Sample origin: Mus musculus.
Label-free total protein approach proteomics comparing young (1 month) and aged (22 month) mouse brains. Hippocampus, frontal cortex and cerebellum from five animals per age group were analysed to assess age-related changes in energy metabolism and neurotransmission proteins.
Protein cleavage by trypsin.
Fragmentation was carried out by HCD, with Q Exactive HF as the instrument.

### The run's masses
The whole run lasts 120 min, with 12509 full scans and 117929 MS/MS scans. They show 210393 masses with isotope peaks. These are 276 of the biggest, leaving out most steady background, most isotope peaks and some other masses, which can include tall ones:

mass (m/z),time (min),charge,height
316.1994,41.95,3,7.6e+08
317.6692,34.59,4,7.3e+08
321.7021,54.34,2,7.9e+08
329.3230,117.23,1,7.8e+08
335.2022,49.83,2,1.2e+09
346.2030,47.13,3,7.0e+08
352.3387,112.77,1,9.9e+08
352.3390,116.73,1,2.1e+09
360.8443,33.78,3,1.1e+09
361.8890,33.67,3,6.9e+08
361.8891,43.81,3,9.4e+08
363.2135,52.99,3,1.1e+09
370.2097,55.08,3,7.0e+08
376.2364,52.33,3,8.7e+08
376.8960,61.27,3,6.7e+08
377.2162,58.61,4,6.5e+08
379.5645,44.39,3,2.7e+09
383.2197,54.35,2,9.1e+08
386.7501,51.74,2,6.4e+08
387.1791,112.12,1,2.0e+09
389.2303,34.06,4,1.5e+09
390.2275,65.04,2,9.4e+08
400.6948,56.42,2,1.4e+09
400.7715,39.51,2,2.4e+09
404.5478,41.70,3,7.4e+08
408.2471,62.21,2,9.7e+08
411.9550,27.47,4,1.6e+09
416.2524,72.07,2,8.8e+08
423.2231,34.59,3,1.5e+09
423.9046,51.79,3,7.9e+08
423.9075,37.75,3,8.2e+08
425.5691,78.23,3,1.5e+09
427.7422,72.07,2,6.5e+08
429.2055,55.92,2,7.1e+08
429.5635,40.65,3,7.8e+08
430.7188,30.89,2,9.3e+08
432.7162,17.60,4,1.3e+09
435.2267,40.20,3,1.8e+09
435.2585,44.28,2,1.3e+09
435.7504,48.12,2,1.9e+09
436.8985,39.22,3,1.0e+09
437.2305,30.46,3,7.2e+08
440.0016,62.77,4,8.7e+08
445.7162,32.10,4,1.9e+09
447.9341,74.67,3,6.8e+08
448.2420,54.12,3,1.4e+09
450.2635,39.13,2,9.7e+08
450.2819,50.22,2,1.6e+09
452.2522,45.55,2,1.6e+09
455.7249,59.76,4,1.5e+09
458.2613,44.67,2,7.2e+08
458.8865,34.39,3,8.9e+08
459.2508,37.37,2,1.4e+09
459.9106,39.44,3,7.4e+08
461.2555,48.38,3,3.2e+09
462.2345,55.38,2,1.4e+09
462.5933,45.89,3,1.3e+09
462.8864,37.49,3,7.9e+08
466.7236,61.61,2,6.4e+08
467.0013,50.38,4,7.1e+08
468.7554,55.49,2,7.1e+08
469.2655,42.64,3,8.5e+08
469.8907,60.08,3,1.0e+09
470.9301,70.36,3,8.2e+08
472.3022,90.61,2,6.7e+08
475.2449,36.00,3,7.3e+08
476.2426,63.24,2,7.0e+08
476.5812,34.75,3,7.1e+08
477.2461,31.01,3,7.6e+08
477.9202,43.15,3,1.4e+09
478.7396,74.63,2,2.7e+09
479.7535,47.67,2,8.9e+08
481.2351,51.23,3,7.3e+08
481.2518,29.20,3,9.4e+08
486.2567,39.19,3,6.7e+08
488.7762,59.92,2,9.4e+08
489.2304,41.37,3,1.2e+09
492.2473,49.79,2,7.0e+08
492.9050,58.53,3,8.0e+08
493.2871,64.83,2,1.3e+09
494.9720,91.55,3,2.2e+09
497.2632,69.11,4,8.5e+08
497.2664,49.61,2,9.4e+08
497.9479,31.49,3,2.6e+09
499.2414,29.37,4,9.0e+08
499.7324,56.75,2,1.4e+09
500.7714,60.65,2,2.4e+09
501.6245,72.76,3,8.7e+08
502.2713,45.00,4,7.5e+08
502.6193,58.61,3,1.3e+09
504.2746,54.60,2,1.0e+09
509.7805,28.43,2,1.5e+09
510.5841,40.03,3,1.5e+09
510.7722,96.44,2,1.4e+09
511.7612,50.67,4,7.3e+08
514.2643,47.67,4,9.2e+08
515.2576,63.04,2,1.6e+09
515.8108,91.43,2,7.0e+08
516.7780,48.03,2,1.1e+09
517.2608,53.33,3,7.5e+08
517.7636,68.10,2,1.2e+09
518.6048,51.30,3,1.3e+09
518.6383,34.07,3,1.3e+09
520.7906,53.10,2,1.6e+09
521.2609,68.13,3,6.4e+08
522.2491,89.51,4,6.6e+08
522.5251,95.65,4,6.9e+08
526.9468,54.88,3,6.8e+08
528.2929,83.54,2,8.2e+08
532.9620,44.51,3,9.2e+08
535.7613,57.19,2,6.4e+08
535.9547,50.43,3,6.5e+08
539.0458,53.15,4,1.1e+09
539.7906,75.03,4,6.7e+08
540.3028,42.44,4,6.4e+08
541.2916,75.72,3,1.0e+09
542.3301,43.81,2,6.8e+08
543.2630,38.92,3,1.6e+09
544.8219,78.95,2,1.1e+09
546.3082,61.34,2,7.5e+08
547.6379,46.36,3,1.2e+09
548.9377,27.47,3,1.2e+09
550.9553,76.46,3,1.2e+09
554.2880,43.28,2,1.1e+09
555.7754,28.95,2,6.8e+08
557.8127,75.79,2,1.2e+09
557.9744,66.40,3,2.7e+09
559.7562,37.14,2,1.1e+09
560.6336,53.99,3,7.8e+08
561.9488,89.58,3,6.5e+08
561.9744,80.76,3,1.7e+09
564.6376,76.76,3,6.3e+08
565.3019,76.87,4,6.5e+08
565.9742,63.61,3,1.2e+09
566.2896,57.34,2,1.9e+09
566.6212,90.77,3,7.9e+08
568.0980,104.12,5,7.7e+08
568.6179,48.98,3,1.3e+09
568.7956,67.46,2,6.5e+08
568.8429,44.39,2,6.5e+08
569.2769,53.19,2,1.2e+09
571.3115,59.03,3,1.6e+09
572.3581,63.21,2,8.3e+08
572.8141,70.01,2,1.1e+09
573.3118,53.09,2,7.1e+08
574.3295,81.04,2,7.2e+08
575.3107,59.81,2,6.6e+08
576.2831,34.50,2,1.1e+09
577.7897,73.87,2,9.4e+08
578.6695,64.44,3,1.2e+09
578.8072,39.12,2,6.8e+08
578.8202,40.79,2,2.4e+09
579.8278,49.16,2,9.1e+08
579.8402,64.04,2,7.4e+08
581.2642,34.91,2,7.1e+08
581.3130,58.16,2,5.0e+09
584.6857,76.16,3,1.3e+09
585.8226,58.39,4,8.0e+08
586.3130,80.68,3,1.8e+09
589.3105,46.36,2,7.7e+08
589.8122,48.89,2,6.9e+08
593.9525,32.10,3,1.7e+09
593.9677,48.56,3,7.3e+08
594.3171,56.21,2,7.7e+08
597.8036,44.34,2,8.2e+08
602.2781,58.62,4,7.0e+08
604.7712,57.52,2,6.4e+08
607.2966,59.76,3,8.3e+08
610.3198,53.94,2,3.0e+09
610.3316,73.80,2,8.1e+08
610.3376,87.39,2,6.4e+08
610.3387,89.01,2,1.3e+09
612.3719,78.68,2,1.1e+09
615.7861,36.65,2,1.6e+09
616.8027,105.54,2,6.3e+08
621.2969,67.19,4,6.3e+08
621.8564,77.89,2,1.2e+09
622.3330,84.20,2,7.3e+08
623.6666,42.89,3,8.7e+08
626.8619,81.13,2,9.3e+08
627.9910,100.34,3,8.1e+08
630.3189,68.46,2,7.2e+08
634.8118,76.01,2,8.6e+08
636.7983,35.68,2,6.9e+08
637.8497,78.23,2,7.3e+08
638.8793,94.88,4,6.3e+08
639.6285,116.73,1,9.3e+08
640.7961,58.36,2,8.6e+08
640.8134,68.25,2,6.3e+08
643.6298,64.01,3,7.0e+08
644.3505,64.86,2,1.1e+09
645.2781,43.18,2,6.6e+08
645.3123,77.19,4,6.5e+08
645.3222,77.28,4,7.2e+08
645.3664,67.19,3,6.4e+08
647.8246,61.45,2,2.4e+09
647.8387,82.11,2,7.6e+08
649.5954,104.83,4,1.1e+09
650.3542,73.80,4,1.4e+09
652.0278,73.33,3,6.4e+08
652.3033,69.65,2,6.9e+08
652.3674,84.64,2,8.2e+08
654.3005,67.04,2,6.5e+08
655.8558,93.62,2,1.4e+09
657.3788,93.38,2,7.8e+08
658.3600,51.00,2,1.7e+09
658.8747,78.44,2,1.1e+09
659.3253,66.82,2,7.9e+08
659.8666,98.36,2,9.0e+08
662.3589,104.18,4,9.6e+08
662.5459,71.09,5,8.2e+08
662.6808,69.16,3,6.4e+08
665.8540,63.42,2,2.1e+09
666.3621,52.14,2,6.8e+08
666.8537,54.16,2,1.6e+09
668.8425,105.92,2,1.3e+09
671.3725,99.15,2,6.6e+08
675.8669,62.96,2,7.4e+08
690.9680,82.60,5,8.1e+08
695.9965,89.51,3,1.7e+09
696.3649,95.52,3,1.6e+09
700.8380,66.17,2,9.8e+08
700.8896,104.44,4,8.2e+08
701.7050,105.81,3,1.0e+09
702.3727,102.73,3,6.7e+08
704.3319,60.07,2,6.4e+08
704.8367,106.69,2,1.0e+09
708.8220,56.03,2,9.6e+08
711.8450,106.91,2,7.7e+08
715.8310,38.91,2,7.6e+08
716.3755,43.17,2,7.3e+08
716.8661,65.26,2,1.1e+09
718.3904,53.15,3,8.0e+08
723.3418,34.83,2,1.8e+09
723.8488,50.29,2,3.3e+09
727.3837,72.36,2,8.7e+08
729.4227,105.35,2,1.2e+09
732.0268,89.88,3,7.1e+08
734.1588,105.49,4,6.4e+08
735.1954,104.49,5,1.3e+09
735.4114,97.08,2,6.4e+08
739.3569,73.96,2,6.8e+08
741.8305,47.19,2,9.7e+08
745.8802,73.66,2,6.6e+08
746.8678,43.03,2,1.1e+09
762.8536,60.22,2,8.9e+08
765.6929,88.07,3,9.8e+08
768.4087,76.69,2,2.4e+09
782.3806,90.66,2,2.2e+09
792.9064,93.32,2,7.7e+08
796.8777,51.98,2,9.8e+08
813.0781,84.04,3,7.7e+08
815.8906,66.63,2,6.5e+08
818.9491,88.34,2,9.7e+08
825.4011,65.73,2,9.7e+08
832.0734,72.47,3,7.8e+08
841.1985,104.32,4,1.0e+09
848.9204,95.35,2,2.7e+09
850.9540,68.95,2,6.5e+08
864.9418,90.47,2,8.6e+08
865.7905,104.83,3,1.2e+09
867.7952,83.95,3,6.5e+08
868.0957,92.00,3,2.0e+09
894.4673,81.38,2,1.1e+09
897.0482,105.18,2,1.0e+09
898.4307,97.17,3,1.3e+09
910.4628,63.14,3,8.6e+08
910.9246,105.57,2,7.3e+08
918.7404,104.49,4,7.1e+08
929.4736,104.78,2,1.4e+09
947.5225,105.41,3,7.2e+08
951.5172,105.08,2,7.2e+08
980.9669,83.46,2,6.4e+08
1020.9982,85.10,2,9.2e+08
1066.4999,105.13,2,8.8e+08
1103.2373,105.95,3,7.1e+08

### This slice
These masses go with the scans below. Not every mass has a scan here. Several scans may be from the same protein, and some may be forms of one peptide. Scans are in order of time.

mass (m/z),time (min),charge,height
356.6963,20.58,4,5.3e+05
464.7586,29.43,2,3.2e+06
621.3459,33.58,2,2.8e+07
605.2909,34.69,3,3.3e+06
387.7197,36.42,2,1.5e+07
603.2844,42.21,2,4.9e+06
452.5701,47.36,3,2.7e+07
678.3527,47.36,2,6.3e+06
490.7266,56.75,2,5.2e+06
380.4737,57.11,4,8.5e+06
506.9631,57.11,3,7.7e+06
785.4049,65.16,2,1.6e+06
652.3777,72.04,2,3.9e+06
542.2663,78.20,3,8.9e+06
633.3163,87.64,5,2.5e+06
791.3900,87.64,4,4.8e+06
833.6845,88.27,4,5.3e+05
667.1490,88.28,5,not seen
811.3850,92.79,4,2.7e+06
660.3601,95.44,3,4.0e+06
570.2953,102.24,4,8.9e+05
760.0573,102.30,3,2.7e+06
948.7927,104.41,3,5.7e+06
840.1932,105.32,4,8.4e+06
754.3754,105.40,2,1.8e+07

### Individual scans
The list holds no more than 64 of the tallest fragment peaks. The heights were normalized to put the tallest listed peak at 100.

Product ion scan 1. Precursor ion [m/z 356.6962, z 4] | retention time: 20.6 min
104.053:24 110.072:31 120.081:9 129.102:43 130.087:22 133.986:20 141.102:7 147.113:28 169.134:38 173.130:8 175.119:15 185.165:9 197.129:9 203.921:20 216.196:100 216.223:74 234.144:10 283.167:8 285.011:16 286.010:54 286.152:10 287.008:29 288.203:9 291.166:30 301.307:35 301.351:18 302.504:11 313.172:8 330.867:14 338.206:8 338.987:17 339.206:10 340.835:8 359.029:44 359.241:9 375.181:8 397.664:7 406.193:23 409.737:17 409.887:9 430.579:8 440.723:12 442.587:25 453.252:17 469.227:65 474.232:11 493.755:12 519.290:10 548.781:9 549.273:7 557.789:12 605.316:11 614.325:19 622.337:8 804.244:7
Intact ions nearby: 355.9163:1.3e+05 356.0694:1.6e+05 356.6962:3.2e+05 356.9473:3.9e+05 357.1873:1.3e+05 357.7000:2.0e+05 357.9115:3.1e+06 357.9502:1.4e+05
Potential peptides:
1) PVLQSRHSLDGSK | very strong
Protein: Capping protein-inhibiting regulator of actin dynamics (Cracd, Q5PR69)
Fragment ions:
| m/z | ion |
|---|---|
| 110.072 | immonium H |
| 129.102 | y1-H2O |
| 130.087 | y1-NH3 |
| 147.113 | y1 |
| 169.134 | a2 |
| 197.129 | b2 |
| 234.144 | y2 |
| 291.166 | y3 |
| 302.504 | b8+++ |
| 406.193 | y4 |
| 409.737 | b7++ |
| 409.887 | y11+++ |
| 453.252 | b8++ |
| 493.755 | y9++ |
| 548.781 | y10-H2O++ |
| 549.273 | y10-NH3++ |
| 557.789 | y10++ |
| 605.316 | y11-H2O++ |
| 614.325 | y11++ |

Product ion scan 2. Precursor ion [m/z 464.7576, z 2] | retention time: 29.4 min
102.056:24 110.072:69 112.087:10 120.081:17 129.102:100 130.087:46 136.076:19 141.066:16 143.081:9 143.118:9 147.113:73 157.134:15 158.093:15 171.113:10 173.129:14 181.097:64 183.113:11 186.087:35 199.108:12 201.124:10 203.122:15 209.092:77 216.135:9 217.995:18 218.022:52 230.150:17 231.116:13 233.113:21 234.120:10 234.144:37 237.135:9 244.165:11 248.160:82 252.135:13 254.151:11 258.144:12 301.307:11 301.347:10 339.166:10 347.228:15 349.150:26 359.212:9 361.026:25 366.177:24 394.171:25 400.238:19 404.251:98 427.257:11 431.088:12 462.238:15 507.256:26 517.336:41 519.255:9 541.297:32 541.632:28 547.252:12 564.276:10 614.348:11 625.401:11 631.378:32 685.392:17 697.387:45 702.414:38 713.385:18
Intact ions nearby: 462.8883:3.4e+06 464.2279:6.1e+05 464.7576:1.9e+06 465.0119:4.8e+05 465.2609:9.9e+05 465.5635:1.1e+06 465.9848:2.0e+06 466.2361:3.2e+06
Potential peptides:
1) EPANIGVTK | very strong
Protein: Tubulin polymerization-promoting protein family member 3 (Tppp3, Q9CRB6)
Fragment ions:
| m/z | ion |
|---|---|
| 102.056 | a1 |
| 129.102 | y1-H2O |
| 130.087 | y1-NH3 |
| 143.118 | int. IG-CO |
| 147.113 | y1 |
| 158.093 | int. AN-CO |
| 171.113 | int. IG |
| 173.129 | int. VT-CO |
| 183.113 | int. VT-H2O |
| 186.087 | int. AN |
| 199.108 | a2 |
| 201.124 | int. VT |
| 209.092 | b2-H2O |
| 230.150 | y2-H2O |
| 248.160 | y2 |
| 258.144 | int. GVT |
| 347.228 | y3 |
| 394.171 | b4-H2O |
| 400.238 | y8++ |
| 404.251 | y4 |
| 507.256 | b5-H2O |
| 517.336 | y5 |
| 564.276 | b6-H2O |
| 614.348 | y6-NH3 |
| 631.378 | y6 |
| 685.392 | y7-NH3 |
| 702.414 | y7 |

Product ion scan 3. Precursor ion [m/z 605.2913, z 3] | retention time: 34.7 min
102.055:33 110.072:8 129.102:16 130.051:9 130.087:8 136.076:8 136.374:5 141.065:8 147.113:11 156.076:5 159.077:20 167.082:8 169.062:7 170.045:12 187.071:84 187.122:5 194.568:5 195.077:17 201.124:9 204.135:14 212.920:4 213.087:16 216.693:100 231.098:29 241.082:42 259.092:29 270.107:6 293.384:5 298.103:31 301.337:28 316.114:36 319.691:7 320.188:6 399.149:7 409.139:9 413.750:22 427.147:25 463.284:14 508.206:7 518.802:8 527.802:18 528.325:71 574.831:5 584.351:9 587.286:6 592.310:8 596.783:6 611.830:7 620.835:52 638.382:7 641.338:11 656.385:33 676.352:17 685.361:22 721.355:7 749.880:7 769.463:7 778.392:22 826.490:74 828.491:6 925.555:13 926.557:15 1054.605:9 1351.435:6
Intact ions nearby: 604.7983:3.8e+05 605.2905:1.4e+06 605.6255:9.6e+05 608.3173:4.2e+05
Potential peptides:
1) EEGEEGEEVGLQPRAGK | very strong
Protein: Capping protein-inhibiting regulator of actin dynamics (Cracd, Q5PR69)
Fragment ions:
| m/z | ion |
|---|---|
| 102.055 | a1 |
| 129.102 | y1-H2O |
| 130.087 | y1-NH3 |
| 147.113 | y1 |
| 159.077 | int. EG-CO |
| 169.062 | int. EG-H2O |
| 187.071 | int. EG |
| 204.135 | y2 |
| 231.098 | a2 |
| 241.082 | b2-H2O |
| 259.092 | b2 |
| 298.103 | b3-H2O |
| 316.114 | b3 |
| 320.188 | y6-NH3++ |
| 413.750 | y8++ |
| 427.147 | b4-H2O |
| 463.284 | y9++ |
| 518.802 | y10-H2O++ |
| 527.802 | y10++ |
| 528.325 | y5 |
| 611.830 | y12-H2O++ |
| 620.835 | y12++ |
| 656.385 | y6 |
| 676.352 | y13-H2O++ |
| 685.361 | y13++ |
| 749.880 | y14++ |
| 769.463 | y7 |
| 778.392 | y15++ |
| 826.490 | y8 |
| 925.555 | y9 |
| 926.557 | y9 13C |
| 1054.605 | y10 |

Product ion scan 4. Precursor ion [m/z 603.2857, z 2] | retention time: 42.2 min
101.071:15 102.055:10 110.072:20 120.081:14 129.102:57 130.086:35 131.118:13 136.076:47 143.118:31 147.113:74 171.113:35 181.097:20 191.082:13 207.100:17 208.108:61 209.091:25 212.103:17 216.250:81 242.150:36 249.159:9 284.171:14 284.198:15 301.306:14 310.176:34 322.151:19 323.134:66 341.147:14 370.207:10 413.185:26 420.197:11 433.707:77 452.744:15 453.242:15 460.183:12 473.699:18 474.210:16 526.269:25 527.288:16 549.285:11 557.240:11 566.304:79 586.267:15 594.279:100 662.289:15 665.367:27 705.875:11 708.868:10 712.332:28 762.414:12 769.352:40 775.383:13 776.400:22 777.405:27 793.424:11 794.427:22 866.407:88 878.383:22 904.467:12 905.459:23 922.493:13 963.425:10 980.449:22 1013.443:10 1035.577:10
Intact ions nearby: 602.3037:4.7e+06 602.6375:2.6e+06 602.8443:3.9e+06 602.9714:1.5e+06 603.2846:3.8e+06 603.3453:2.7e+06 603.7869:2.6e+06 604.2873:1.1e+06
Potential peptides:
1) QPNPGGELCYK | very strong
Protein: Tubulin--tyrosine ligase-like protein 12 (Ttll12, Q3UDE2)
Fragment ions:
| m/z | ion |
|---|---|
| 101.071 | a1 |
| 102.055 | immonium E |
| 129.102 | y1-H2O |
| 130.086 | y1-NH3 |
| 136.076 | immonium Y |
| 147.113 | y1 |
| 208.108 | b2-H2O |
| 209.091 | b2-NH3 |
| 212.103 | int. PN |
| 310.176 | y2 |
| 322.151 | b3-H2O |
| 323.134 | b3-NH3 |
| 341.147 | int. PGGE |
| 413.185 | y3 |
| 433.707 | y8++ |
| 526.269 | y4 |
| 557.240 | int. PGGELC |
| 594.279 | precursor-H2O++ |
| 662.289 | b7-H2O |
| 712.332 | y6 |
| 769.352 | y7 |
| 866.407 | y8 |
| 878.383 | b9-H2O |
| 963.425 | y9-NH3 |
| 980.449 | y9 |

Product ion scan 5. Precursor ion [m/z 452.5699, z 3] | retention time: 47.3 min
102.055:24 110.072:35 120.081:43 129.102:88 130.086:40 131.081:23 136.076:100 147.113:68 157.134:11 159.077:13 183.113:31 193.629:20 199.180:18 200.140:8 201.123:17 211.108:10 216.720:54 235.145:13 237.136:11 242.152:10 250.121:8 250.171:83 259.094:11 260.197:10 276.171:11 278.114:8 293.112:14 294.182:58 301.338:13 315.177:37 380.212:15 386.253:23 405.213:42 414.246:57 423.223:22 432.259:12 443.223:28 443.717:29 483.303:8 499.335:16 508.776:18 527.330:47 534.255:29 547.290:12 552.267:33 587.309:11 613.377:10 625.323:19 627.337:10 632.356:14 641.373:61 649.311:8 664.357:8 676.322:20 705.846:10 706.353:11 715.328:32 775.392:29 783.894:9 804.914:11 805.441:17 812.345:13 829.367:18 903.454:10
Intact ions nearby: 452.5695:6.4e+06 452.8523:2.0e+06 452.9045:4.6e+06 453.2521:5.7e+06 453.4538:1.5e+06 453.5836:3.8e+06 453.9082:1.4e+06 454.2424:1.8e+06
Potential peptides:
1) SARVINYEEFK | very strong
Protein: Tubulin polymerization-promoting protein family member 3 (Tppp3, Q9CRB6)
Fragment ions:
| m/z | ion |
|---|---|
| 102.055 | immonium E |
| 120.081 | immonium F |
| 129.102 | y1-H2O |
| 130.086 | y1-NH3 |
| 131.081 | a2 |
| 136.076 | immonium Y |
| 147.113 | y1 |
| 159.077 | b2 |
| 250.121 | int. NY-CO |
| 259.094 | int. EE |
| 276.171 | y2-H2O |
| 278.114 | int. NY |
| 293.112 | int. YE |
| 294.182 | y2 |
| 315.177 | b3 |
| 386.253 | a4 |
| 405.213 | y3-H2O |
| 414.246 | b4 |
| 423.223 | y3 |
| 483.303 | int. RVIN |
| 499.335 | a5 |
| 527.330 | b5 |
| 534.255 | y4-H2O |
| 552.267 | y4 |
| 613.377 | a6 |
| 641.373 | b6 |
| 715.328 | y5 |
| 812.345 | y6-NH3 |
| 829.367 | y6 |

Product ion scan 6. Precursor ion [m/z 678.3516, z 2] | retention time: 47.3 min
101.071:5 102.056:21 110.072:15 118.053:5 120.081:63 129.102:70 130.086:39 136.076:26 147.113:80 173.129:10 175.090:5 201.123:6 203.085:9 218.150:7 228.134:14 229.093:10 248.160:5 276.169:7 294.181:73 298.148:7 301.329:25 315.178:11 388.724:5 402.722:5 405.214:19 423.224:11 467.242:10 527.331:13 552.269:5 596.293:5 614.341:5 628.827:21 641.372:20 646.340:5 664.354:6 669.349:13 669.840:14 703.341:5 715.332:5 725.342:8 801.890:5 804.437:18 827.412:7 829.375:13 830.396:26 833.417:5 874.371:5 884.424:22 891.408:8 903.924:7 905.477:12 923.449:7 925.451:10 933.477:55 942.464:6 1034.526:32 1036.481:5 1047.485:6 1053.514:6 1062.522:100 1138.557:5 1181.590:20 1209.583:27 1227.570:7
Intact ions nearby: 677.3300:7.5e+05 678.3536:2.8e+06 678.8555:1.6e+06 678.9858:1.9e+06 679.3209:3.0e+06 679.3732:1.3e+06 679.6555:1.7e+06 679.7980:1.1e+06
Same neutral mass as scan 5, in a different charge state and at about the same time. Shared peaks include scan 5's b5, b6, y1, y2, y3, y4, y5 and y6.
Potential peptides:
1) SARVINYEEFK | very strong
Protein: Tubulin polymerization-promoting protein family member 3 (Tppp3, Q9CRB6)
Fragment ions:
| m/z | ion |
|---|---|
| 102.056 | immonium E |
| 120.081 | immonium F |
| 129.102 | y1-H2O |
| 130.086 | y1-NH3 |
| 136.076 | immonium Y |
| 147.113 | y1 |
| 228.134 | int. IN |
| 276.169 | y2-H2O |
| 294.181 | y2 |
| 298.148 | b3-NH3 |
| 315.178 | b3 |
| 402.722 | b7++ |
| 405.214 | y3-H2O |
| 423.224 | y3 |
| 467.242 | b8++ |
| 527.331 | b5 |
| 552.269 | y4 |
| 596.293 | b10-H2O++ |
| 641.372 | b6 |
| 669.349 | precursor-H2O++ |
| 669.840 | precursor-NH3++ |
| 715.332 | y5 |
| 804.437 | b7 |
| 829.375 | y6 |
| 933.477 | b8 |
| 942.464 | y7 |
| 1034.526 | a9 |
| 1062.522 | b9 |
| 1181.590 | a10 |
| 1209.583 | b10 |

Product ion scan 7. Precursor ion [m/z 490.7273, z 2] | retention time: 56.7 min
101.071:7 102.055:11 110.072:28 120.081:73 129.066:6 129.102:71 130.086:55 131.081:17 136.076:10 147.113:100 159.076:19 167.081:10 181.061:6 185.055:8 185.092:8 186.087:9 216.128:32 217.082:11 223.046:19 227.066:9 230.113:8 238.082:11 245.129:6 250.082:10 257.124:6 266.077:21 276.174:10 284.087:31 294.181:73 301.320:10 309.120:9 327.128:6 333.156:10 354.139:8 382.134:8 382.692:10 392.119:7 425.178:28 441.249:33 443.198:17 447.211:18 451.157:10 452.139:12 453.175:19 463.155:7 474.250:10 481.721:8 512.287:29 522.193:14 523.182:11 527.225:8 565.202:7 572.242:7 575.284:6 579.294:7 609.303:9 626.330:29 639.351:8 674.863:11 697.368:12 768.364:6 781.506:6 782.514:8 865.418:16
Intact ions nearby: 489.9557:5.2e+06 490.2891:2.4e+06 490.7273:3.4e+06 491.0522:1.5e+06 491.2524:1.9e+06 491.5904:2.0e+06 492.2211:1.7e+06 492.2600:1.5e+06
Potential peptides: no peptide assigned

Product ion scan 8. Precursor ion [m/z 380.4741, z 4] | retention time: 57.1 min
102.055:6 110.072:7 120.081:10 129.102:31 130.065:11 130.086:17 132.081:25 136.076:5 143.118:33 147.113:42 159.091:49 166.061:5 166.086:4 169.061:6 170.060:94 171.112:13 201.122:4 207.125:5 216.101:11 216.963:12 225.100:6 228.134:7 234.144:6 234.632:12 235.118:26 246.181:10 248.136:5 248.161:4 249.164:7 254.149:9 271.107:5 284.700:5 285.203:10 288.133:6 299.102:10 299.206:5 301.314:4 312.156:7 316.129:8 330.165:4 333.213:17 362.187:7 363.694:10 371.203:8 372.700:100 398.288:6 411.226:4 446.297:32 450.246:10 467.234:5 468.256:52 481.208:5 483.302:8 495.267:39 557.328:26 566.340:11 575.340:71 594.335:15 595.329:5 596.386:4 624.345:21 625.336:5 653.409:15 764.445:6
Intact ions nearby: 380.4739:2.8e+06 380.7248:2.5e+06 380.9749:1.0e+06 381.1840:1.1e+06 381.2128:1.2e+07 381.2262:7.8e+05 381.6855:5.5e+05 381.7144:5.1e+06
Potential peptides:
1) EGIGRVIGLGVPHSK | strong
Protein: Mitochondrial outer membrane protein SLC25A46 (Slc25a46, Q9CQS4)
Fragment ions:
| m/z | ion |
|---|---|
| 102.055 | a1 |
| 110.072 | immonium H |
| 129.102 | y1-H2O |
| 130.086 | y1-NH3 |
| 147.113 | y1 |
| 169.061 | b2-H2O |
| 228.134 | int. GIG |
| 234.144 | y2 |
| 234.632 | y4++ |
| 248.136 | b5-H2O++ |
| 254.149 | int. GVP |
| 371.203 | y3 |
| 450.246 | y4-H2O |
| 468.256 | y4 |
| 495.267 | b5-H2O |
| 594.335 | b6-H2O |
| 624.345 | y6 |
| 764.445 | b8-H2O |

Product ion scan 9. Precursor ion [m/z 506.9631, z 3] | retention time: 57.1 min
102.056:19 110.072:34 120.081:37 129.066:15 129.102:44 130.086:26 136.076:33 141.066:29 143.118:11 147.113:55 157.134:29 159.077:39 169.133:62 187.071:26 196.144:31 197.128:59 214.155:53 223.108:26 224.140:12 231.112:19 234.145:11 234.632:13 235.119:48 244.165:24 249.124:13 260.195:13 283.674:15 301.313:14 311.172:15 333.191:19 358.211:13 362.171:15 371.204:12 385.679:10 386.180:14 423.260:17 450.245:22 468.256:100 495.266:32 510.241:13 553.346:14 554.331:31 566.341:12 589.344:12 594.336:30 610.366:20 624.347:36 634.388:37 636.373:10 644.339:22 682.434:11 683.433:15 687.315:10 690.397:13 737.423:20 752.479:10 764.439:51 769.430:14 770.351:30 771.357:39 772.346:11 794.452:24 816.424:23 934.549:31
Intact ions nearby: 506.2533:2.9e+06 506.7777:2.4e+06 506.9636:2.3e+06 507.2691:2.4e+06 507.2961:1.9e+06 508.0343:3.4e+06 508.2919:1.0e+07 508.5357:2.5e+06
Same neutral mass as scan 8, at another charge and at about the same time. The peaks in common include that scan's y1, y2, y3, y4, y4++ and y6.
Potential peptides:
1) EGIGRVIGLGVPHSK | very strong
Protein: Mitochondrial outer membrane protein SLC25A46 (Slc25a46, Q9CQS4)
Fragment ions:
| m/z | ion |
|---|---|
| 102.056 | a1 |
| 110.072 | immonium H |
| 129.102 | y1-H2O |
| 130.086 | y1-NH3 |
| 147.113 | y1 |
| 159.077 | a2 |
| 187.071 | b2 |
| 234.145 | y2 |
| 234.632 | y4++ |
| 371.204 | y3 |
| 450.245 | y4-H2O |
| 468.256 | y4 |
| 495.266 | b5-H2O |
| 594.336 | b6-H2O |
| 610.366 | y12++ |
| 624.347 | y6 |
| 737.423 | y7 |
| 764.439 | b8-H2O |
| 794.452 | y8 |
| 934.549 | b10-H2O |

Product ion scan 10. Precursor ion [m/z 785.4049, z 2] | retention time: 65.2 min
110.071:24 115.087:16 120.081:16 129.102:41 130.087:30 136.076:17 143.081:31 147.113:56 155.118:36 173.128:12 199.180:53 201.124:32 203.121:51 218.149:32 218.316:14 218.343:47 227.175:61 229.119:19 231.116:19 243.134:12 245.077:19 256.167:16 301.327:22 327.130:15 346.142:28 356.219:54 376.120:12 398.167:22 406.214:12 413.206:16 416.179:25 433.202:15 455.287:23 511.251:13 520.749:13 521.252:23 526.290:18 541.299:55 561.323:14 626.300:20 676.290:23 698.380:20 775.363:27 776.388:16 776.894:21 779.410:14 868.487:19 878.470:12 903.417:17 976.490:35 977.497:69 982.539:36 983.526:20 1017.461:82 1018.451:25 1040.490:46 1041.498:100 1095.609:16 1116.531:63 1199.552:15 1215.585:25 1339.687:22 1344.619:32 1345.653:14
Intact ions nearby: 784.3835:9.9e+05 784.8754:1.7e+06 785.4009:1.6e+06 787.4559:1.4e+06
Potential peptides:
1) VMDELNGLHTELAK | strong
Protein: DCC-interacting protein 13-beta (Appl2, Q8K3G9)
Fragment ions:
| m/z | ion |
|---|---|
| 110.071 | immonium H |
| 129.102 | y1-H2O |
| 130.087 | y1-NH3 |
| 147.113 | y1 |
| 201.124 | y2-NH3 |
| 203.121 | a2 |
| 218.149 | y2 |
| 231.116 | b2 |
| 346.142 | b3 |
| 376.120 | int. MDE |
| 561.323 | y5 |
| 698.380 | y6 |
| 776.388 | precursor-H2O++ |
| 776.894 | precursor-NH3++ |
| 868.487 | y8 |
| 982.539 | y9 |
| 1095.609 | y10 |
| 1339.687 | y12 |

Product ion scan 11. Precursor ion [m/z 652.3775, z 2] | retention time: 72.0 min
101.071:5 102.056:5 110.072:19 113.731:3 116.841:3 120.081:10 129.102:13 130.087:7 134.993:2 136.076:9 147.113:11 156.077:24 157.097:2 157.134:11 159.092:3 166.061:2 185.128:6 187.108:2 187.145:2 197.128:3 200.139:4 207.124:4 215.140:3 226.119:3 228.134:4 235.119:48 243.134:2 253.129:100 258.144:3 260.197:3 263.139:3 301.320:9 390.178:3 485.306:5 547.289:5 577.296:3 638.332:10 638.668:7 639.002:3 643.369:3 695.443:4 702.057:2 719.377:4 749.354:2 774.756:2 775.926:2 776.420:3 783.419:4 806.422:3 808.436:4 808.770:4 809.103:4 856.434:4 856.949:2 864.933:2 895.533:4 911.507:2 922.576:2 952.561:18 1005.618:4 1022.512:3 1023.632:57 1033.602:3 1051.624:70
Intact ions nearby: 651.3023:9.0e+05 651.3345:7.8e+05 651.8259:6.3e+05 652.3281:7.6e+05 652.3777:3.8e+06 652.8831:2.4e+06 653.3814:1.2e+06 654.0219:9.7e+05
Potential peptides:
1) EGIGRVIGLGVPH | very weak
Protein: Mitochondrial outer membrane protein SLC25A46 (Slc25a46, Q9CQS4), if the peptide is right
Fragment ions:
| m/z | ion |
|---|---|
| 102.056 | a1 |
| 110.072 | immonium H |
| 129.102 | int. GV-CO |
| 156.077 | y1 |
| 157.097 | int. GV |
| 197.128 | int. VP |
| 228.134 | int. GIG |
| 235.119 | y2-H2O |
| 253.129 | y2 |
| 643.369 | precursor-H2O++ |
| 895.533 | b9 |
| 952.561 | b10 |
| 1023.632 | a11 |
| 1051.624 | b11 |

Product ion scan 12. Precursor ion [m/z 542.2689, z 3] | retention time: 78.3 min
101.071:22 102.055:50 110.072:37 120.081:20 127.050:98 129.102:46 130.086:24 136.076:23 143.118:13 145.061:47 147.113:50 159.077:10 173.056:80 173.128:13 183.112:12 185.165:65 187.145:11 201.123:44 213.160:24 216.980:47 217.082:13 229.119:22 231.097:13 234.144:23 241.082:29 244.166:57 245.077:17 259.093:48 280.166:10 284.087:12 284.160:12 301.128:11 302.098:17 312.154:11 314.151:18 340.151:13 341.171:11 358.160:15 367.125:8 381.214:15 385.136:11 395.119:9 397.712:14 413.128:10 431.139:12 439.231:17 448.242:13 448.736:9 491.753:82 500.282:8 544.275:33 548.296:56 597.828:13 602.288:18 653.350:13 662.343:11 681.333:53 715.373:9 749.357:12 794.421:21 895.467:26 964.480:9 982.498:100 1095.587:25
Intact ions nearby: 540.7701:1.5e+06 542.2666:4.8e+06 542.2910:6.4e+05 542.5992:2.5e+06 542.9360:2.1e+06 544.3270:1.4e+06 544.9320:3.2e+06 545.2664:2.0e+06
Potential peptides:
1) GDEEVISTLHYFSK | very strong
Protein: DCC-interacting protein 13-beta (Appl2, Q8K3G9)
Fragment ions:
| m/z | ion |
|---|---|
| 102.055 | immonium E |
| 110.072 | immonium H |
| 120.081 | immonium F |
| 129.102 | y1-H2O |
| 130.086 | y1-NH3 |
| 136.076 | immonium Y |
| 145.061 | a2 |
| 147.113 | y1 |
| 173.056 | b2 |
| 173.128 | int. IS-CO |
| 183.112 | int. IS-H2O |
| 185.165 | int. VI-CO |
| 201.123 | int. IS |
| 213.160 | int. VI |
| 217.082 | int. DE-CO |
| 229.119 | int. EV |
| 231.097 | int. EE-CO |
| 234.144 | y2 |
| 241.082 | int. EE-H2O |
| 245.077 | int. DE |
| 259.093 | int. EE |
| 284.087 | b3-H2O |
| 301.128 | int. HY |
| 302.098 | b3 |
| 340.151 | int. EEV-H2O |
| 341.171 | y5++ |
| 358.160 | int. EEV |
| 381.214 | y3 |
| 397.712 | y6++ |
| 413.128 | b4-H2O |
| 431.139 | b4 |
| 439.231 | y7-H2O++ |
| 448.242 | y7++ |
| 491.753 | y8++ |
| 544.275 | y4 |
| 548.296 | y9++ |
| 597.828 | y10++ |
| 653.350 | y11-H2O++ |
| 662.343 | y11++ |
| 681.333 | y5 |
| 794.421 | y6 |
| 895.467 | y7 |
| 964.480 | y8-H2O |
| 982.498 | y8 |
| 1095.587 | y9 |

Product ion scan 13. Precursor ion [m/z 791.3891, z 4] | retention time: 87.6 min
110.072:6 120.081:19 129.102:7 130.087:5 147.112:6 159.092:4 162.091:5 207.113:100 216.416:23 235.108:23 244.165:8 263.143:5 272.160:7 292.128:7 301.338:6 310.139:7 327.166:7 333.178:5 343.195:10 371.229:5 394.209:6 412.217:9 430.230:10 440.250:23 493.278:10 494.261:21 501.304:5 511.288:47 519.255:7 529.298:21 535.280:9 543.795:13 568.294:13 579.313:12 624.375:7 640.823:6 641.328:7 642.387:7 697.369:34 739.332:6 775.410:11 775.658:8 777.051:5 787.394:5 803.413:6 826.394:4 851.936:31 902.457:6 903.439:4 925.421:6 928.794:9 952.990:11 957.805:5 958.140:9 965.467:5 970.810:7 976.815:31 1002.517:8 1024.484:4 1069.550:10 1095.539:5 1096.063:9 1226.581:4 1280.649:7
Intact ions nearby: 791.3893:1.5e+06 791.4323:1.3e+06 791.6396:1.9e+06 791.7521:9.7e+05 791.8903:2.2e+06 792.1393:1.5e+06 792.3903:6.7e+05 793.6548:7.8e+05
Potential peptides:
1) SFGSGTELGHWVTTPPDIPGSRNLHWGEK | very strong
Protein: Mitochondrial outer membrane protein SLC25A46 (Slc25a46, Q9CQS4)
Fragment ions:
| m/z | ion |
|---|---|
| 110.072 | immonium H |
| 120.081 | immonium F |
| 129.102 | y1-H2O |
| 130.087 | y1-NH3 |
| 147.112 | y1 |
| 159.092 | immonium W |
| 207.113 | a2 |
| 235.108 | b2 |
| 292.128 | b3 |
| 310.139 | int. PPD |
| 333.178 | y3 |
| 519.255 | y4 |
| 568.294 | y15+++ |
| 640.823 | y11++ |
| 641.328 | y11++ 13C |
| 697.369 | y12++ |
| 803.413 | y14++ |
| 851.936 | y15++ |
| 902.457 | y16++ |
| 928.794 | y25+++ |
| 952.990 | y17++ |
| 957.805 | y26+++ |
| 958.140 | y26+++ 13C |
| 976.815 | y27+++ |
| 1002.517 | y18++ |
| 1280.649 | y11 |

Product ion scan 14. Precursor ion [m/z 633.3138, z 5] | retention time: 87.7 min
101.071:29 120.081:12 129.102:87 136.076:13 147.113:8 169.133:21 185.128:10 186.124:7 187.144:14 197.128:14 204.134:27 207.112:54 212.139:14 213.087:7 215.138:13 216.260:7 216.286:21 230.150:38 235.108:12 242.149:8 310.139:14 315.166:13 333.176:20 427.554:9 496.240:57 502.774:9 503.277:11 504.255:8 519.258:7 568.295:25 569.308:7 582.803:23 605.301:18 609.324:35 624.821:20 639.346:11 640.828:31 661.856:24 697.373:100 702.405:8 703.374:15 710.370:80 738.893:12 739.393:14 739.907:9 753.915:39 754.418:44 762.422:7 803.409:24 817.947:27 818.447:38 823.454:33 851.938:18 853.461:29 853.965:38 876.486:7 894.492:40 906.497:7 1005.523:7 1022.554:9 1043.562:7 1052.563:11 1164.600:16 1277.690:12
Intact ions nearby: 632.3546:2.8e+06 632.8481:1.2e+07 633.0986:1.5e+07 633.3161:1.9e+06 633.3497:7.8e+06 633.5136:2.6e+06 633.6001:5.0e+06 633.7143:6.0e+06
The same neutral mass as scan 13, at another charge and at about the same time. The peaks in common include scan 13's y1, y3, y4, y11++, y12++, y14++, y15++ and y15+++.
Potential peptides:
1) SFGSGTELGHWVTTPPDIPGSRNLHWGEK | strong
Protein: Mitochondrial outer membrane protein SLC25A46 (Slc25a46, Q9CQS4)
Fragment ions:
| m/z | ion |
|---|---|
| 120.081 | immonium F |
| 129.102 | y1-H2O |
| 147.113 | y1 |
| 207.112 | a2 |
| 235.108 | b2 |
| 310.139 | int. PPD |
| 315.166 | y3-H2O |
| 333.176 | y3 |
| 427.554 | y11+++ |
| 519.258 | y4 |
| 568.295 | y15+++ |
| 640.828 | y11++ |
| 697.373 | y12++ |
| 803.409 | y14++ |
| 851.938 | y15++ |
Likely co-fragmented peptide: TKPVTGNLRPEEALQALTIYEGK (4+, m/z 632.85): y2 204.134, b2 230.150, y4 496.240, y5 609.324, y6 710.370, y7 823.454, y8 894.492, y9 1022.554

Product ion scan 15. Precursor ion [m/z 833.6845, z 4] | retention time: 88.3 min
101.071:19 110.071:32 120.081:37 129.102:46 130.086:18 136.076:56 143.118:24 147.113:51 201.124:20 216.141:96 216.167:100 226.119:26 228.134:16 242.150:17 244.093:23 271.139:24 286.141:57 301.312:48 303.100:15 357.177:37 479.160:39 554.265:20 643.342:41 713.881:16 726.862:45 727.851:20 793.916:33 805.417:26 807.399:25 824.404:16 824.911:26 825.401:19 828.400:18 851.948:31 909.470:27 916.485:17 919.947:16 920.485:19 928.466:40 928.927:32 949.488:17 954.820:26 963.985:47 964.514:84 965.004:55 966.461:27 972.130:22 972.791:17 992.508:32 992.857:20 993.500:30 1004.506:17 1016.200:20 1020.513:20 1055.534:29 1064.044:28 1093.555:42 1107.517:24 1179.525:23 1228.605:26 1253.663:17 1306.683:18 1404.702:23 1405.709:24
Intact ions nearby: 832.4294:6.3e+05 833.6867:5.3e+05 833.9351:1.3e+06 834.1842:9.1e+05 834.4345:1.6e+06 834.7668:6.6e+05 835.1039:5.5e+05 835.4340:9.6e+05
Potential peptides:
1) DGLALGVGRDLSSYPQYLVVGNHLSGEHHLK | strong
Protein: Kin of IRRE-like protein 3 (Kirrel3, Q8BR86)
Fragment ions:
| m/z | ion |
|---|---|
| 101.071 | immonium Q |
| 110.071 | immonium H |
| 129.102 | y1-H2O |
| 130.086 | y1-NH3 |
| 136.076 | immonium Y |
| 147.113 | y1 |
| 242.150 | int. GLA |
| 271.139 | int. VGN |
| 286.141 | b3 |
| 357.177 | b4 |
| 643.342 | y17+++ |
| 713.881 | y13++ |
| 807.399 | y7 |
| 851.948 | y15++ |
| 920.485 | y8 |
| 954.820 | y26+++ |
| 964.514 | y17++ |
| 992.508 | y27+++ |
| 1016.200 | y28+++ |
| 1228.605 | y11 |
| 1306.683 | b25++ |
| 1404.702 | b14 |
| 1405.709 | b14 13C |

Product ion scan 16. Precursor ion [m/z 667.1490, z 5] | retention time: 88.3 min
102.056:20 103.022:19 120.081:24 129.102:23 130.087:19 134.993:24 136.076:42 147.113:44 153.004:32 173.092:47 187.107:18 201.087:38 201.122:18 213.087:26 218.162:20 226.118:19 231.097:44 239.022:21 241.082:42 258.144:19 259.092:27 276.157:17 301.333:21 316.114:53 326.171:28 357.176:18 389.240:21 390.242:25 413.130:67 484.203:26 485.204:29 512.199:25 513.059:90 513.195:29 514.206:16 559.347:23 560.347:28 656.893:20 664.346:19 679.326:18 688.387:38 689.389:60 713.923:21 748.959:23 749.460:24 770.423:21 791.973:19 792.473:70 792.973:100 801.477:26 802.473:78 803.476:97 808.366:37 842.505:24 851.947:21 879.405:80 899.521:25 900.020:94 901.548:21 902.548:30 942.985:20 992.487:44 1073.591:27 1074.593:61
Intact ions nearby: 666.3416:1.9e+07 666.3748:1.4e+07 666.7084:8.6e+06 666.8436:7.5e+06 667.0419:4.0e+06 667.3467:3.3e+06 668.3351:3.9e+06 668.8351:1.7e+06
Same neutral mass as scan 15, at another charge and at about the same time. Recurring here: scan 15's b4, y1 and y15++.
Potential peptides:
1) DGLALGVGRDLSSYPQYLVVGNHLSGEHHLK | weak
Protein: Kin of IRRE-like protein 3 (Kirrel3, Q8BR86), if the peptide is right
Fragment ions:
| m/z | ion |
|---|---|
| 102.056 | immonium E |
| 129.102 | y1-H2O |
| 130.087 | y1-NH3 |
| 136.076 | immonium Y |
| 147.113 | y1 |
| 258.144 | a3 |
| 357.176 | b4 |
| 664.346 | y12++ |
| 770.423 | y14++ |
| 851.947 | y15++ |
Likely co-fragmented peptide: EEGDVLEAVLEK (2+, m/z 665.84): b2 259.092, y2 276.157, b3 316.114, y3 389.240, y5 559.347, y6 688.387

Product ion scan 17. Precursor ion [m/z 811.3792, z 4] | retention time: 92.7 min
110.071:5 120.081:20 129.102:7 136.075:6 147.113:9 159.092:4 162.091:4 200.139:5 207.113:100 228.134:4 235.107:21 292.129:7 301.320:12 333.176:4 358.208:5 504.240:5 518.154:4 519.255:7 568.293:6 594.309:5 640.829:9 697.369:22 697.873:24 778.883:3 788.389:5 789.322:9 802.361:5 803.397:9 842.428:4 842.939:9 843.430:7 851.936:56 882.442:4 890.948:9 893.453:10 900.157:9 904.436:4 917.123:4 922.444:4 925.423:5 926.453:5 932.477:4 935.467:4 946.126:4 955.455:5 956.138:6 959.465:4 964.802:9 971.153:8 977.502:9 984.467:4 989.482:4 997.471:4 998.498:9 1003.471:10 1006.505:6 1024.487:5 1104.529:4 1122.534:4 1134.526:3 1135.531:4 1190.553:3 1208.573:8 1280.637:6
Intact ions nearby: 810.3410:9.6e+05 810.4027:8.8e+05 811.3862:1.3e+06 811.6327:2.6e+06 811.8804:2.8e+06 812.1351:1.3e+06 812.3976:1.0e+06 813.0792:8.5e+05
Against scan 14, the neutral mass is about 79.96 Da heavier. Recurring here: that scan's b2, y1, y3, y4, y11++, y12++, y15++ and y15+++.
Potential peptides:
1) SFGSGTELGHWVTT[+79.9663]PPDIPGSRNLHWGEK | strong
Protein: Mitochondrial outer membrane protein SLC25A46 (Slc25a46, Q9CQS4)
Fragment ions:
| m/z | ion |
|---|---|
| 110.071 | immonium H |
| 120.081 | immonium F |
| 129.102 | y1-H2O |
| 147.113 | y1 |
| 159.092 | immonium W |
| 200.139 | int. NL-CO |
| 207.113 | a2 |
| 228.134 | int. NL |
| 235.107 | b2 |
| 292.129 | b3 |
| 333.176 | y3 |
| 519.255 | y4 |
| 568.293 | y15+++ |
| 640.829 | y11++ |
| 697.369 | y12++ |
| 697.873 | y12++ 13C |
| 843.430 | y15-NH3++ |
| 851.936 | y15++ |
| 893.453 | y16-H3PO4++ |
| 955.455 | y25+++ |
| 984.467 | y26+++ |
| 1003.471 | y27+++ |
| 1135.531 | y19++ |
| 1280.637 | y11 |

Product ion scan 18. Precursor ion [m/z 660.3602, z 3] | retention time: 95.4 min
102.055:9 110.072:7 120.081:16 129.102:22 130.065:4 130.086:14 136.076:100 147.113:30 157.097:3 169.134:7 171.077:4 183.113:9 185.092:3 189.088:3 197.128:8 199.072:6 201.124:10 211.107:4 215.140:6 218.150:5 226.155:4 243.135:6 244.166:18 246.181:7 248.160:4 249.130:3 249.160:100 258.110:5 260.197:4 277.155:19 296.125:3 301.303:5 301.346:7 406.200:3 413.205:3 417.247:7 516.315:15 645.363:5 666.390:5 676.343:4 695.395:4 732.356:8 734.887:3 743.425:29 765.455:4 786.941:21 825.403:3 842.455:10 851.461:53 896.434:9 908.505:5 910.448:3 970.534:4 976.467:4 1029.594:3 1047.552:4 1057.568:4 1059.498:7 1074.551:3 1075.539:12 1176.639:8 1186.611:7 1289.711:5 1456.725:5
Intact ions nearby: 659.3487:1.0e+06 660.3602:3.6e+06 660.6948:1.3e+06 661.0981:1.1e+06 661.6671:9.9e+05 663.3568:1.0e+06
Potential peptides:
1) YIESPVLFLREDVGNVK isolated at M+1 | very strong
Protein: Tubulin--tyrosine ligase-like protein 12 (Ttll12, Q3UDE2)
Fragment ions:
| m/z | ion |
|---|---|
| 102.055 | immonium E |
| 120.081 | immonium F |
| 129.102 | y1-H2O |
| 130.086 | y1-NH3 |
| 136.076 | immonium Y |
| 147.113 | y1 |
| 157.097 | int. VG |
| 169.134 | int. PV-CO |
| 185.092 | int. SP |
| 197.128 | int. PV |
| 215.140 | int. IE-CO |
| 243.135 | int. IE |
| 246.181 | y2 |
| 249.160 | a2 |
| 277.155 | b2 |
| 406.200 | b3 |
| 413.205 | int. ESPV |
| 417.247 | y4 |
| 516.315 | y5 |
| 645.363 | y11++ |
| 743.425 | y13++ |
| 786.941 | y14++ |
| 842.455 | y15-H2O++ |
| 851.461 | y15++ |
| 1176.639 | y10 |
| 1289.711 | y11 |

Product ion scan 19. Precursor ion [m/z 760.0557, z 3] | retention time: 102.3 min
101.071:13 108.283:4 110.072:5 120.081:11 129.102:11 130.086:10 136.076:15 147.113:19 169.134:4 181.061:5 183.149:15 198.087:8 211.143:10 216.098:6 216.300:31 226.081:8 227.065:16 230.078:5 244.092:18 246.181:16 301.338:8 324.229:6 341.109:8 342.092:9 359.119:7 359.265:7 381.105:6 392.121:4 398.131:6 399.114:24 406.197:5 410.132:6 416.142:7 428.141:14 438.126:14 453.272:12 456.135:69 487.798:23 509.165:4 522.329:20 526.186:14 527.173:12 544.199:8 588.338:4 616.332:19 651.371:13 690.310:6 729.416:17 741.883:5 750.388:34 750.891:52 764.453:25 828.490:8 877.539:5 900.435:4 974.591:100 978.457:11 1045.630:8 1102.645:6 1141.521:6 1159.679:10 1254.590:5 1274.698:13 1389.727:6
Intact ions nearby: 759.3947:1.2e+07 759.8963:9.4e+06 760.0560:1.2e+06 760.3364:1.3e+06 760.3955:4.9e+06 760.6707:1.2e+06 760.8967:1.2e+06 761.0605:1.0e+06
Potential peptides:
1) RAAMMEPLIGFAHGQINFFK | weak
Protein: DCC-interacting protein 13-beta (Appl2, Q8K3G9), if the peptide is right
Fragment ions:
| m/z | ion |
|---|---|
| 101.071 | immonium Q |
| 110.072 | immonium H |
| 120.081 | immonium F |
| 129.102 | y1-H2O |
| 130.086 | y1-NH3 |
| 147.113 | y1 |
| 690.310 | b6 |
| 741.883 | b14++ |
| 900.435 | b8 |
Likely co-fragmented peptide: QDDGGAPILEYIVK (2+, m/z 759.40): b2 244.092, y2 246.181, b3 359.119, y3 359.265, b4 416.142, y4 522.329, b6 544.199, y5 651.371, y6 764.453, y7 877.539, y8 974.591, y9 1045.630, y10 1102.645, y11 1159.679, y12 1274.698, y13 1389.727

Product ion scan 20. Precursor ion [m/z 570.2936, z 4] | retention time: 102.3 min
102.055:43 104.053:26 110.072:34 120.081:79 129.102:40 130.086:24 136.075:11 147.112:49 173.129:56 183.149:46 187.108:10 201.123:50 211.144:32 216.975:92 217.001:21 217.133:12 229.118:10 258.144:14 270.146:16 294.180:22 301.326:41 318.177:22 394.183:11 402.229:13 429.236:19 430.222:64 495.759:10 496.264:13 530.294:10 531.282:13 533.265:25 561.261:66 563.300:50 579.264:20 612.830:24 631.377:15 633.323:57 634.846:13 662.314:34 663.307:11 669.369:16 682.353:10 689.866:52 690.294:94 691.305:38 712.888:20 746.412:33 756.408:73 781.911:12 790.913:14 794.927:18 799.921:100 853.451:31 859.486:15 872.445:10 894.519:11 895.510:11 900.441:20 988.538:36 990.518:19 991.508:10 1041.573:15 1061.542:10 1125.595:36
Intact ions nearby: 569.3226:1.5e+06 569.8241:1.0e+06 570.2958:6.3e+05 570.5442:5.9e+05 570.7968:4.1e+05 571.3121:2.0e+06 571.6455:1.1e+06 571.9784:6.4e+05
Potential peptides:
1) RAAMMEPLIGFAHGQINFFK | very strong
Protein: DCC-interacting protein 13-beta (Appl2, Q8K3G9)
Fragment ions:
| m/z | ion |
|---|---|
| 102.055 | immonium E |
| 104.053 | immonium M |
| 110.072 | immonium H |
| 120.081 | immonium F |
| 129.102 | y1-H2O |
| 130.086 | y1-NH3 |
| 147.112 | y1 |
| 294.180 | y2 |
| 394.183 | b7++ |
| 402.229 | a4 |
| 430.222 | b4 |
| 495.759 | y8++ |
| 530.294 | y14+++ |
| 531.282 | y9++ |
| 533.265 | a5 |
| 561.261 | b5 |
| 633.323 | y11++ |
| 662.314 | a6 |
| 689.866 | y12++ |
| 690.294 | b6 |
| 746.412 | y13++ |
| 794.927 | y14++ |
| 853.451 | y7 |
| 872.445 | a8 |
| 900.441 | b8 |
| 990.518 | y8 |
| 1061.542 | y9 |

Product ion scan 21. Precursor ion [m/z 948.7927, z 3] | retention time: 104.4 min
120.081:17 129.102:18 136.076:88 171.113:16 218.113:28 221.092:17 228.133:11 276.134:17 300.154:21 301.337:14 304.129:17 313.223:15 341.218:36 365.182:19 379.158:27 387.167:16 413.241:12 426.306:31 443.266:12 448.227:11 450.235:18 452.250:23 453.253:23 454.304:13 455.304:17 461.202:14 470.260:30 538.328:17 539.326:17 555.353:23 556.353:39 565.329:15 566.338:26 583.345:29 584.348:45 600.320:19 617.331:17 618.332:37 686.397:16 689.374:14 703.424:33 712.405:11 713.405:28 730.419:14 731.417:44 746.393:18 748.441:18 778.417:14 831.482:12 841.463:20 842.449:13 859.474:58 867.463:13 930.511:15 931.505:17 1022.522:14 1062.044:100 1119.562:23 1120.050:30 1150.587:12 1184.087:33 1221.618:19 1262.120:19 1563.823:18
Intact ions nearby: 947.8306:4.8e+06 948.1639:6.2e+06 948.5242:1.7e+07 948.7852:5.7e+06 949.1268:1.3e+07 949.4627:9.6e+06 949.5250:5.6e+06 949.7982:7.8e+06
Potential peptides:
1) ASYGVEDPEYAVTQLAQTTMRSELGK | strong
Protein: Stomatin-like protein 2, mitochondrial (Stoml2, Q99JB2)
Fragment ions:
| m/z | ion |
|---|---|
| 129.102 | y1-H2O |
| 136.076 | immonium Y |
| 300.154 | int. ELG |
| 304.129 | b3-H2O |
| 379.158 | b4 |
| 461.202 | int. PEYA |
| 867.463 | y16++ |
| 1022.522 | y9 |
| 1062.044 | y19++ |
| 1119.562 | y20++ |
| 1150.587 | y10 |
| 1184.087 | y21++ |
| 1221.618 | y11 |
| 1262.120 | y23++ |
| 1563.823 | y14 |

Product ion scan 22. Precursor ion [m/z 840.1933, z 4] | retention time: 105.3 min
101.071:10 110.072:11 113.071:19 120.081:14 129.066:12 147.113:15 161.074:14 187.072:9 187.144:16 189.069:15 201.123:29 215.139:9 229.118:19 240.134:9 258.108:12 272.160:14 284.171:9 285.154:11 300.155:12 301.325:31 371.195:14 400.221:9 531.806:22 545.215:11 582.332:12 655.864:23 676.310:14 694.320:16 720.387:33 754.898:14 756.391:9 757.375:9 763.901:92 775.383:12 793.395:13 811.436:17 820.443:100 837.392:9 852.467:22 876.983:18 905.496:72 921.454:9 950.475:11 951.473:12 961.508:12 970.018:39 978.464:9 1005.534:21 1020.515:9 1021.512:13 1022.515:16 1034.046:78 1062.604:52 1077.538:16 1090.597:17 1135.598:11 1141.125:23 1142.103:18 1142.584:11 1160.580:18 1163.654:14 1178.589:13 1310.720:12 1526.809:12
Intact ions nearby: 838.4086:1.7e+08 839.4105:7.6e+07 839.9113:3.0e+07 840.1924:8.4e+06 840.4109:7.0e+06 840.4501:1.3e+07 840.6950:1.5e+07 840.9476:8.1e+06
Potential peptides:
1) GMGSTFIVQGVTLGAEGIISEFTPLPREVSHK | very strong
Protein: Mitochondrial outer membrane protein SLC25A46 (Slc25a46, Q9CQS4)
Fragment ions:
| m/z | ion |
|---|---|
| 101.071 | immonium Q |
| 110.072 | immonium H |
| 120.081 | immonium F |
| 129.066 | int. GA |
| 147.113 | y1 |
| 161.074 | a2 |
| 187.072 | int. EG |
| 187.144 | int. TL-CO |
| 189.069 | b2 |
| 201.123 | int. VT |
| 215.139 | int. TL |
| 229.118 | int. EV |
| 258.108 | int. GAE |
| 272.160 | int. TLG |
| 284.171 | y2 |
| 285.154 | int. VQG |
| 300.155 | int. EGI |
| 371.195 | int. LGAE |
| 531.806 | y9++ |
| 582.332 | y10++ |
| 655.864 | y11++ |
| 676.310 | b7-H2O |
| 694.320 | b7 |
| 720.387 | y12++ |
| 754.898 | y13-H2O++ |
| 763.901 | y13++ |
| 775.383 | b8-H2O |
| 793.395 | b8 |
| 811.436 | y14-H2O++ |
| 820.443 | y14++ |
| 852.467 | y7 |
| 876.983 | y15++ |
| 905.496 | y16++ |
| 921.454 | b9 |
| 950.475 | a10 |
| 951.473 | a10 13C |
| 961.508 | y17-NH3++ |
| 970.018 | y17++ |
| 978.464 | b10 |
| 1005.534 | y18++ |
| 1034.046 | y19++ |
| 1062.604 | y9 |
| 1077.538 | b11 |
| 1090.597 | y20++ |
| 1160.580 | b12-H2O |
| 1163.654 | y10 |
| 1178.589 | b12 |
| 1310.720 | y11 |

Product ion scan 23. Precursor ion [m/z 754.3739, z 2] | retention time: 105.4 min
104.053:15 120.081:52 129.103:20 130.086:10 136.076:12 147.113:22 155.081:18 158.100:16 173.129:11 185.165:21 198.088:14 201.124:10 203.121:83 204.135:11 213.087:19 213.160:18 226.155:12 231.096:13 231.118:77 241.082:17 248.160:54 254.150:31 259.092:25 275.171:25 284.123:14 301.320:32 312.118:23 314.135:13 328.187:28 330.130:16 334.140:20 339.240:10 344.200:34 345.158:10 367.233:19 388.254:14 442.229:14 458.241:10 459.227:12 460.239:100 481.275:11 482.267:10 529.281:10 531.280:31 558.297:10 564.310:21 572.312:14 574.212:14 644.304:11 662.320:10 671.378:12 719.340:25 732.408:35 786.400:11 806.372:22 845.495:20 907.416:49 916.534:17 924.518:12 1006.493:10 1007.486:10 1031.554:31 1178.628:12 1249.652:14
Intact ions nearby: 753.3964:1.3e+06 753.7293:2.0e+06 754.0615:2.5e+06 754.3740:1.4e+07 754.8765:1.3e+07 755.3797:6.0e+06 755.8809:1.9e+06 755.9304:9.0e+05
Potential peptides:
1) EEAFDAICQLIAGK | very strong
Protein: Tubulin polymerization-promoting protein family member 3 (Tppp3, Q9CRB6)
Fragment ions:
| m/z | ion |
|---|---|
| 120.081 | immonium F |
| 129.103 | y1-H2O |
| 130.086 | y1-NH3 |
| 147.113 | y1 |
| 204.135 | y2 |
| 231.096 | a2 |
| 241.082 | b2-H2O |
| 259.092 | b2 |
| 275.171 | y3 |
| 312.118 | b3-H2O |
| 330.130 | b3 |
| 334.140 | int. AFD |
| 345.158 | int. ICQ |
| 388.254 | y4 |
| 458.241 | int. ICQL |
| 574.212 | b5-H2O |
| 732.408 | y7 |
| 845.495 | y8 |
| 916.534 | y9 |
| 1031.554 | y10 |
| 1178.628 | y11 |
| 1249.652 | y12 |

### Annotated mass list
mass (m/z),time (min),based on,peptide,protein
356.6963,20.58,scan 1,PVLQSRHSLDGSK,Cracd
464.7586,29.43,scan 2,EPANIGVTK,Tppp3
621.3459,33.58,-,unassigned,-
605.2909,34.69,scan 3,EEGEEGEEVGLQPRAGK,Cracd
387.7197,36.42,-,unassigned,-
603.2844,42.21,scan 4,QPNPGGELCYK,Ttll12
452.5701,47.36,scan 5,SARVINYEEFK,Tppp3
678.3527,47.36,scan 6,SARVINYEEFK,Tppp3
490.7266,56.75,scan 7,unassigned,-
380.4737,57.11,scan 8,EGIGRVIGLGVPHSK,Slc25a46
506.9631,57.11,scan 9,EGIGRVIGLGVPHSK,Slc25a46
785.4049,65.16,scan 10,VMDELNGLHTELAK,Appl2
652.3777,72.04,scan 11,EGIGRVIGLGVPH (only a guess),"Slc25a46, if the peptide is right"
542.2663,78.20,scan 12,GDEEVISTLHYFSK,Appl2
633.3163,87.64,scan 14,SFGSGTELGHWVTTPPDIPGSRNLHWGEK,Slc25a46
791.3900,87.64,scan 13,SFGSGTELGHWVTTPPDIPGSRNLHWGEK,Slc25a46
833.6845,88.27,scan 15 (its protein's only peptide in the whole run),DGLALGVGRDLSSYPQYLVVGNHLSGEHHLK,Kirrel3 (rests on one peptide)
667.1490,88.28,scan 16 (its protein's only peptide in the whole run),DGLALGVGRDLSSYPQYLVVGNHLSGEHHLK (uncertain),"Kirrel3, if the peptide is right (rests on one peptide)"
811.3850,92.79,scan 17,SFGSGTELGHWVTT[+79.9663]PPDIPGSRNLHWGEK,Slc25a46
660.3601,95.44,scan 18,YIESPVLFLREDVGNVK isolated at M+1,Ttll12
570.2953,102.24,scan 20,RAAMMEPLIGFAHGQINFFK,Appl2
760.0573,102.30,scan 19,RAAMMEPLIGFAHGQINFFK (uncertain),"Appl2, if the peptide is right"
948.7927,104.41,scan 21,ASYGVEDPEYAVTQLAQTTMRSELGK,Stoml2
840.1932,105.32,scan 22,GMGSTFIVQGVTLGAEGIISEFTPLPREVSHK,Slc25a46
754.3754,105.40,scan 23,EEAFDAICQLIAGK,Tppp3

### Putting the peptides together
- Scans 1 and 3: 2 peptides of Capping protein-inhibiting regulator of actin dynamics (Cracd, Q5PR69). These scans cover residues 284-300 and 1123-1135 of its 1291 residues.
- Scans 2, 5, 6 and 23: 3 peptides of Tubulin polymerization-promoting protein family member 3 (Tppp3, Q9CRB6). These scans cover residues 66-76 and 93-115 of its 176 residues.
- Scans 4 and 18: 2 peptides of Tubulin--tyrosine ligase-like protein 12 (Ttll12, Q3UDE2). These scans cover residues 85-95 and 447-463 of its 639 residues.
- Scans 8, 9, 13, 14, 17 and 22: 3 peptides of Mitochondrial outer membrane protein SLC25A46 (Slc25a46, Q9CQS4). These scans cover residues 32-60, 162-193 and 242-256 of its 418 residues. Scan 11 may belong here too.
- Scans 10, 12 and 20: 3 peptides of DCC-interacting protein 13-beta (Appl2, Q8K3G9). These scans cover residues 78-105 and 193-212 of its 662 residues. Scan 19 may belong here too.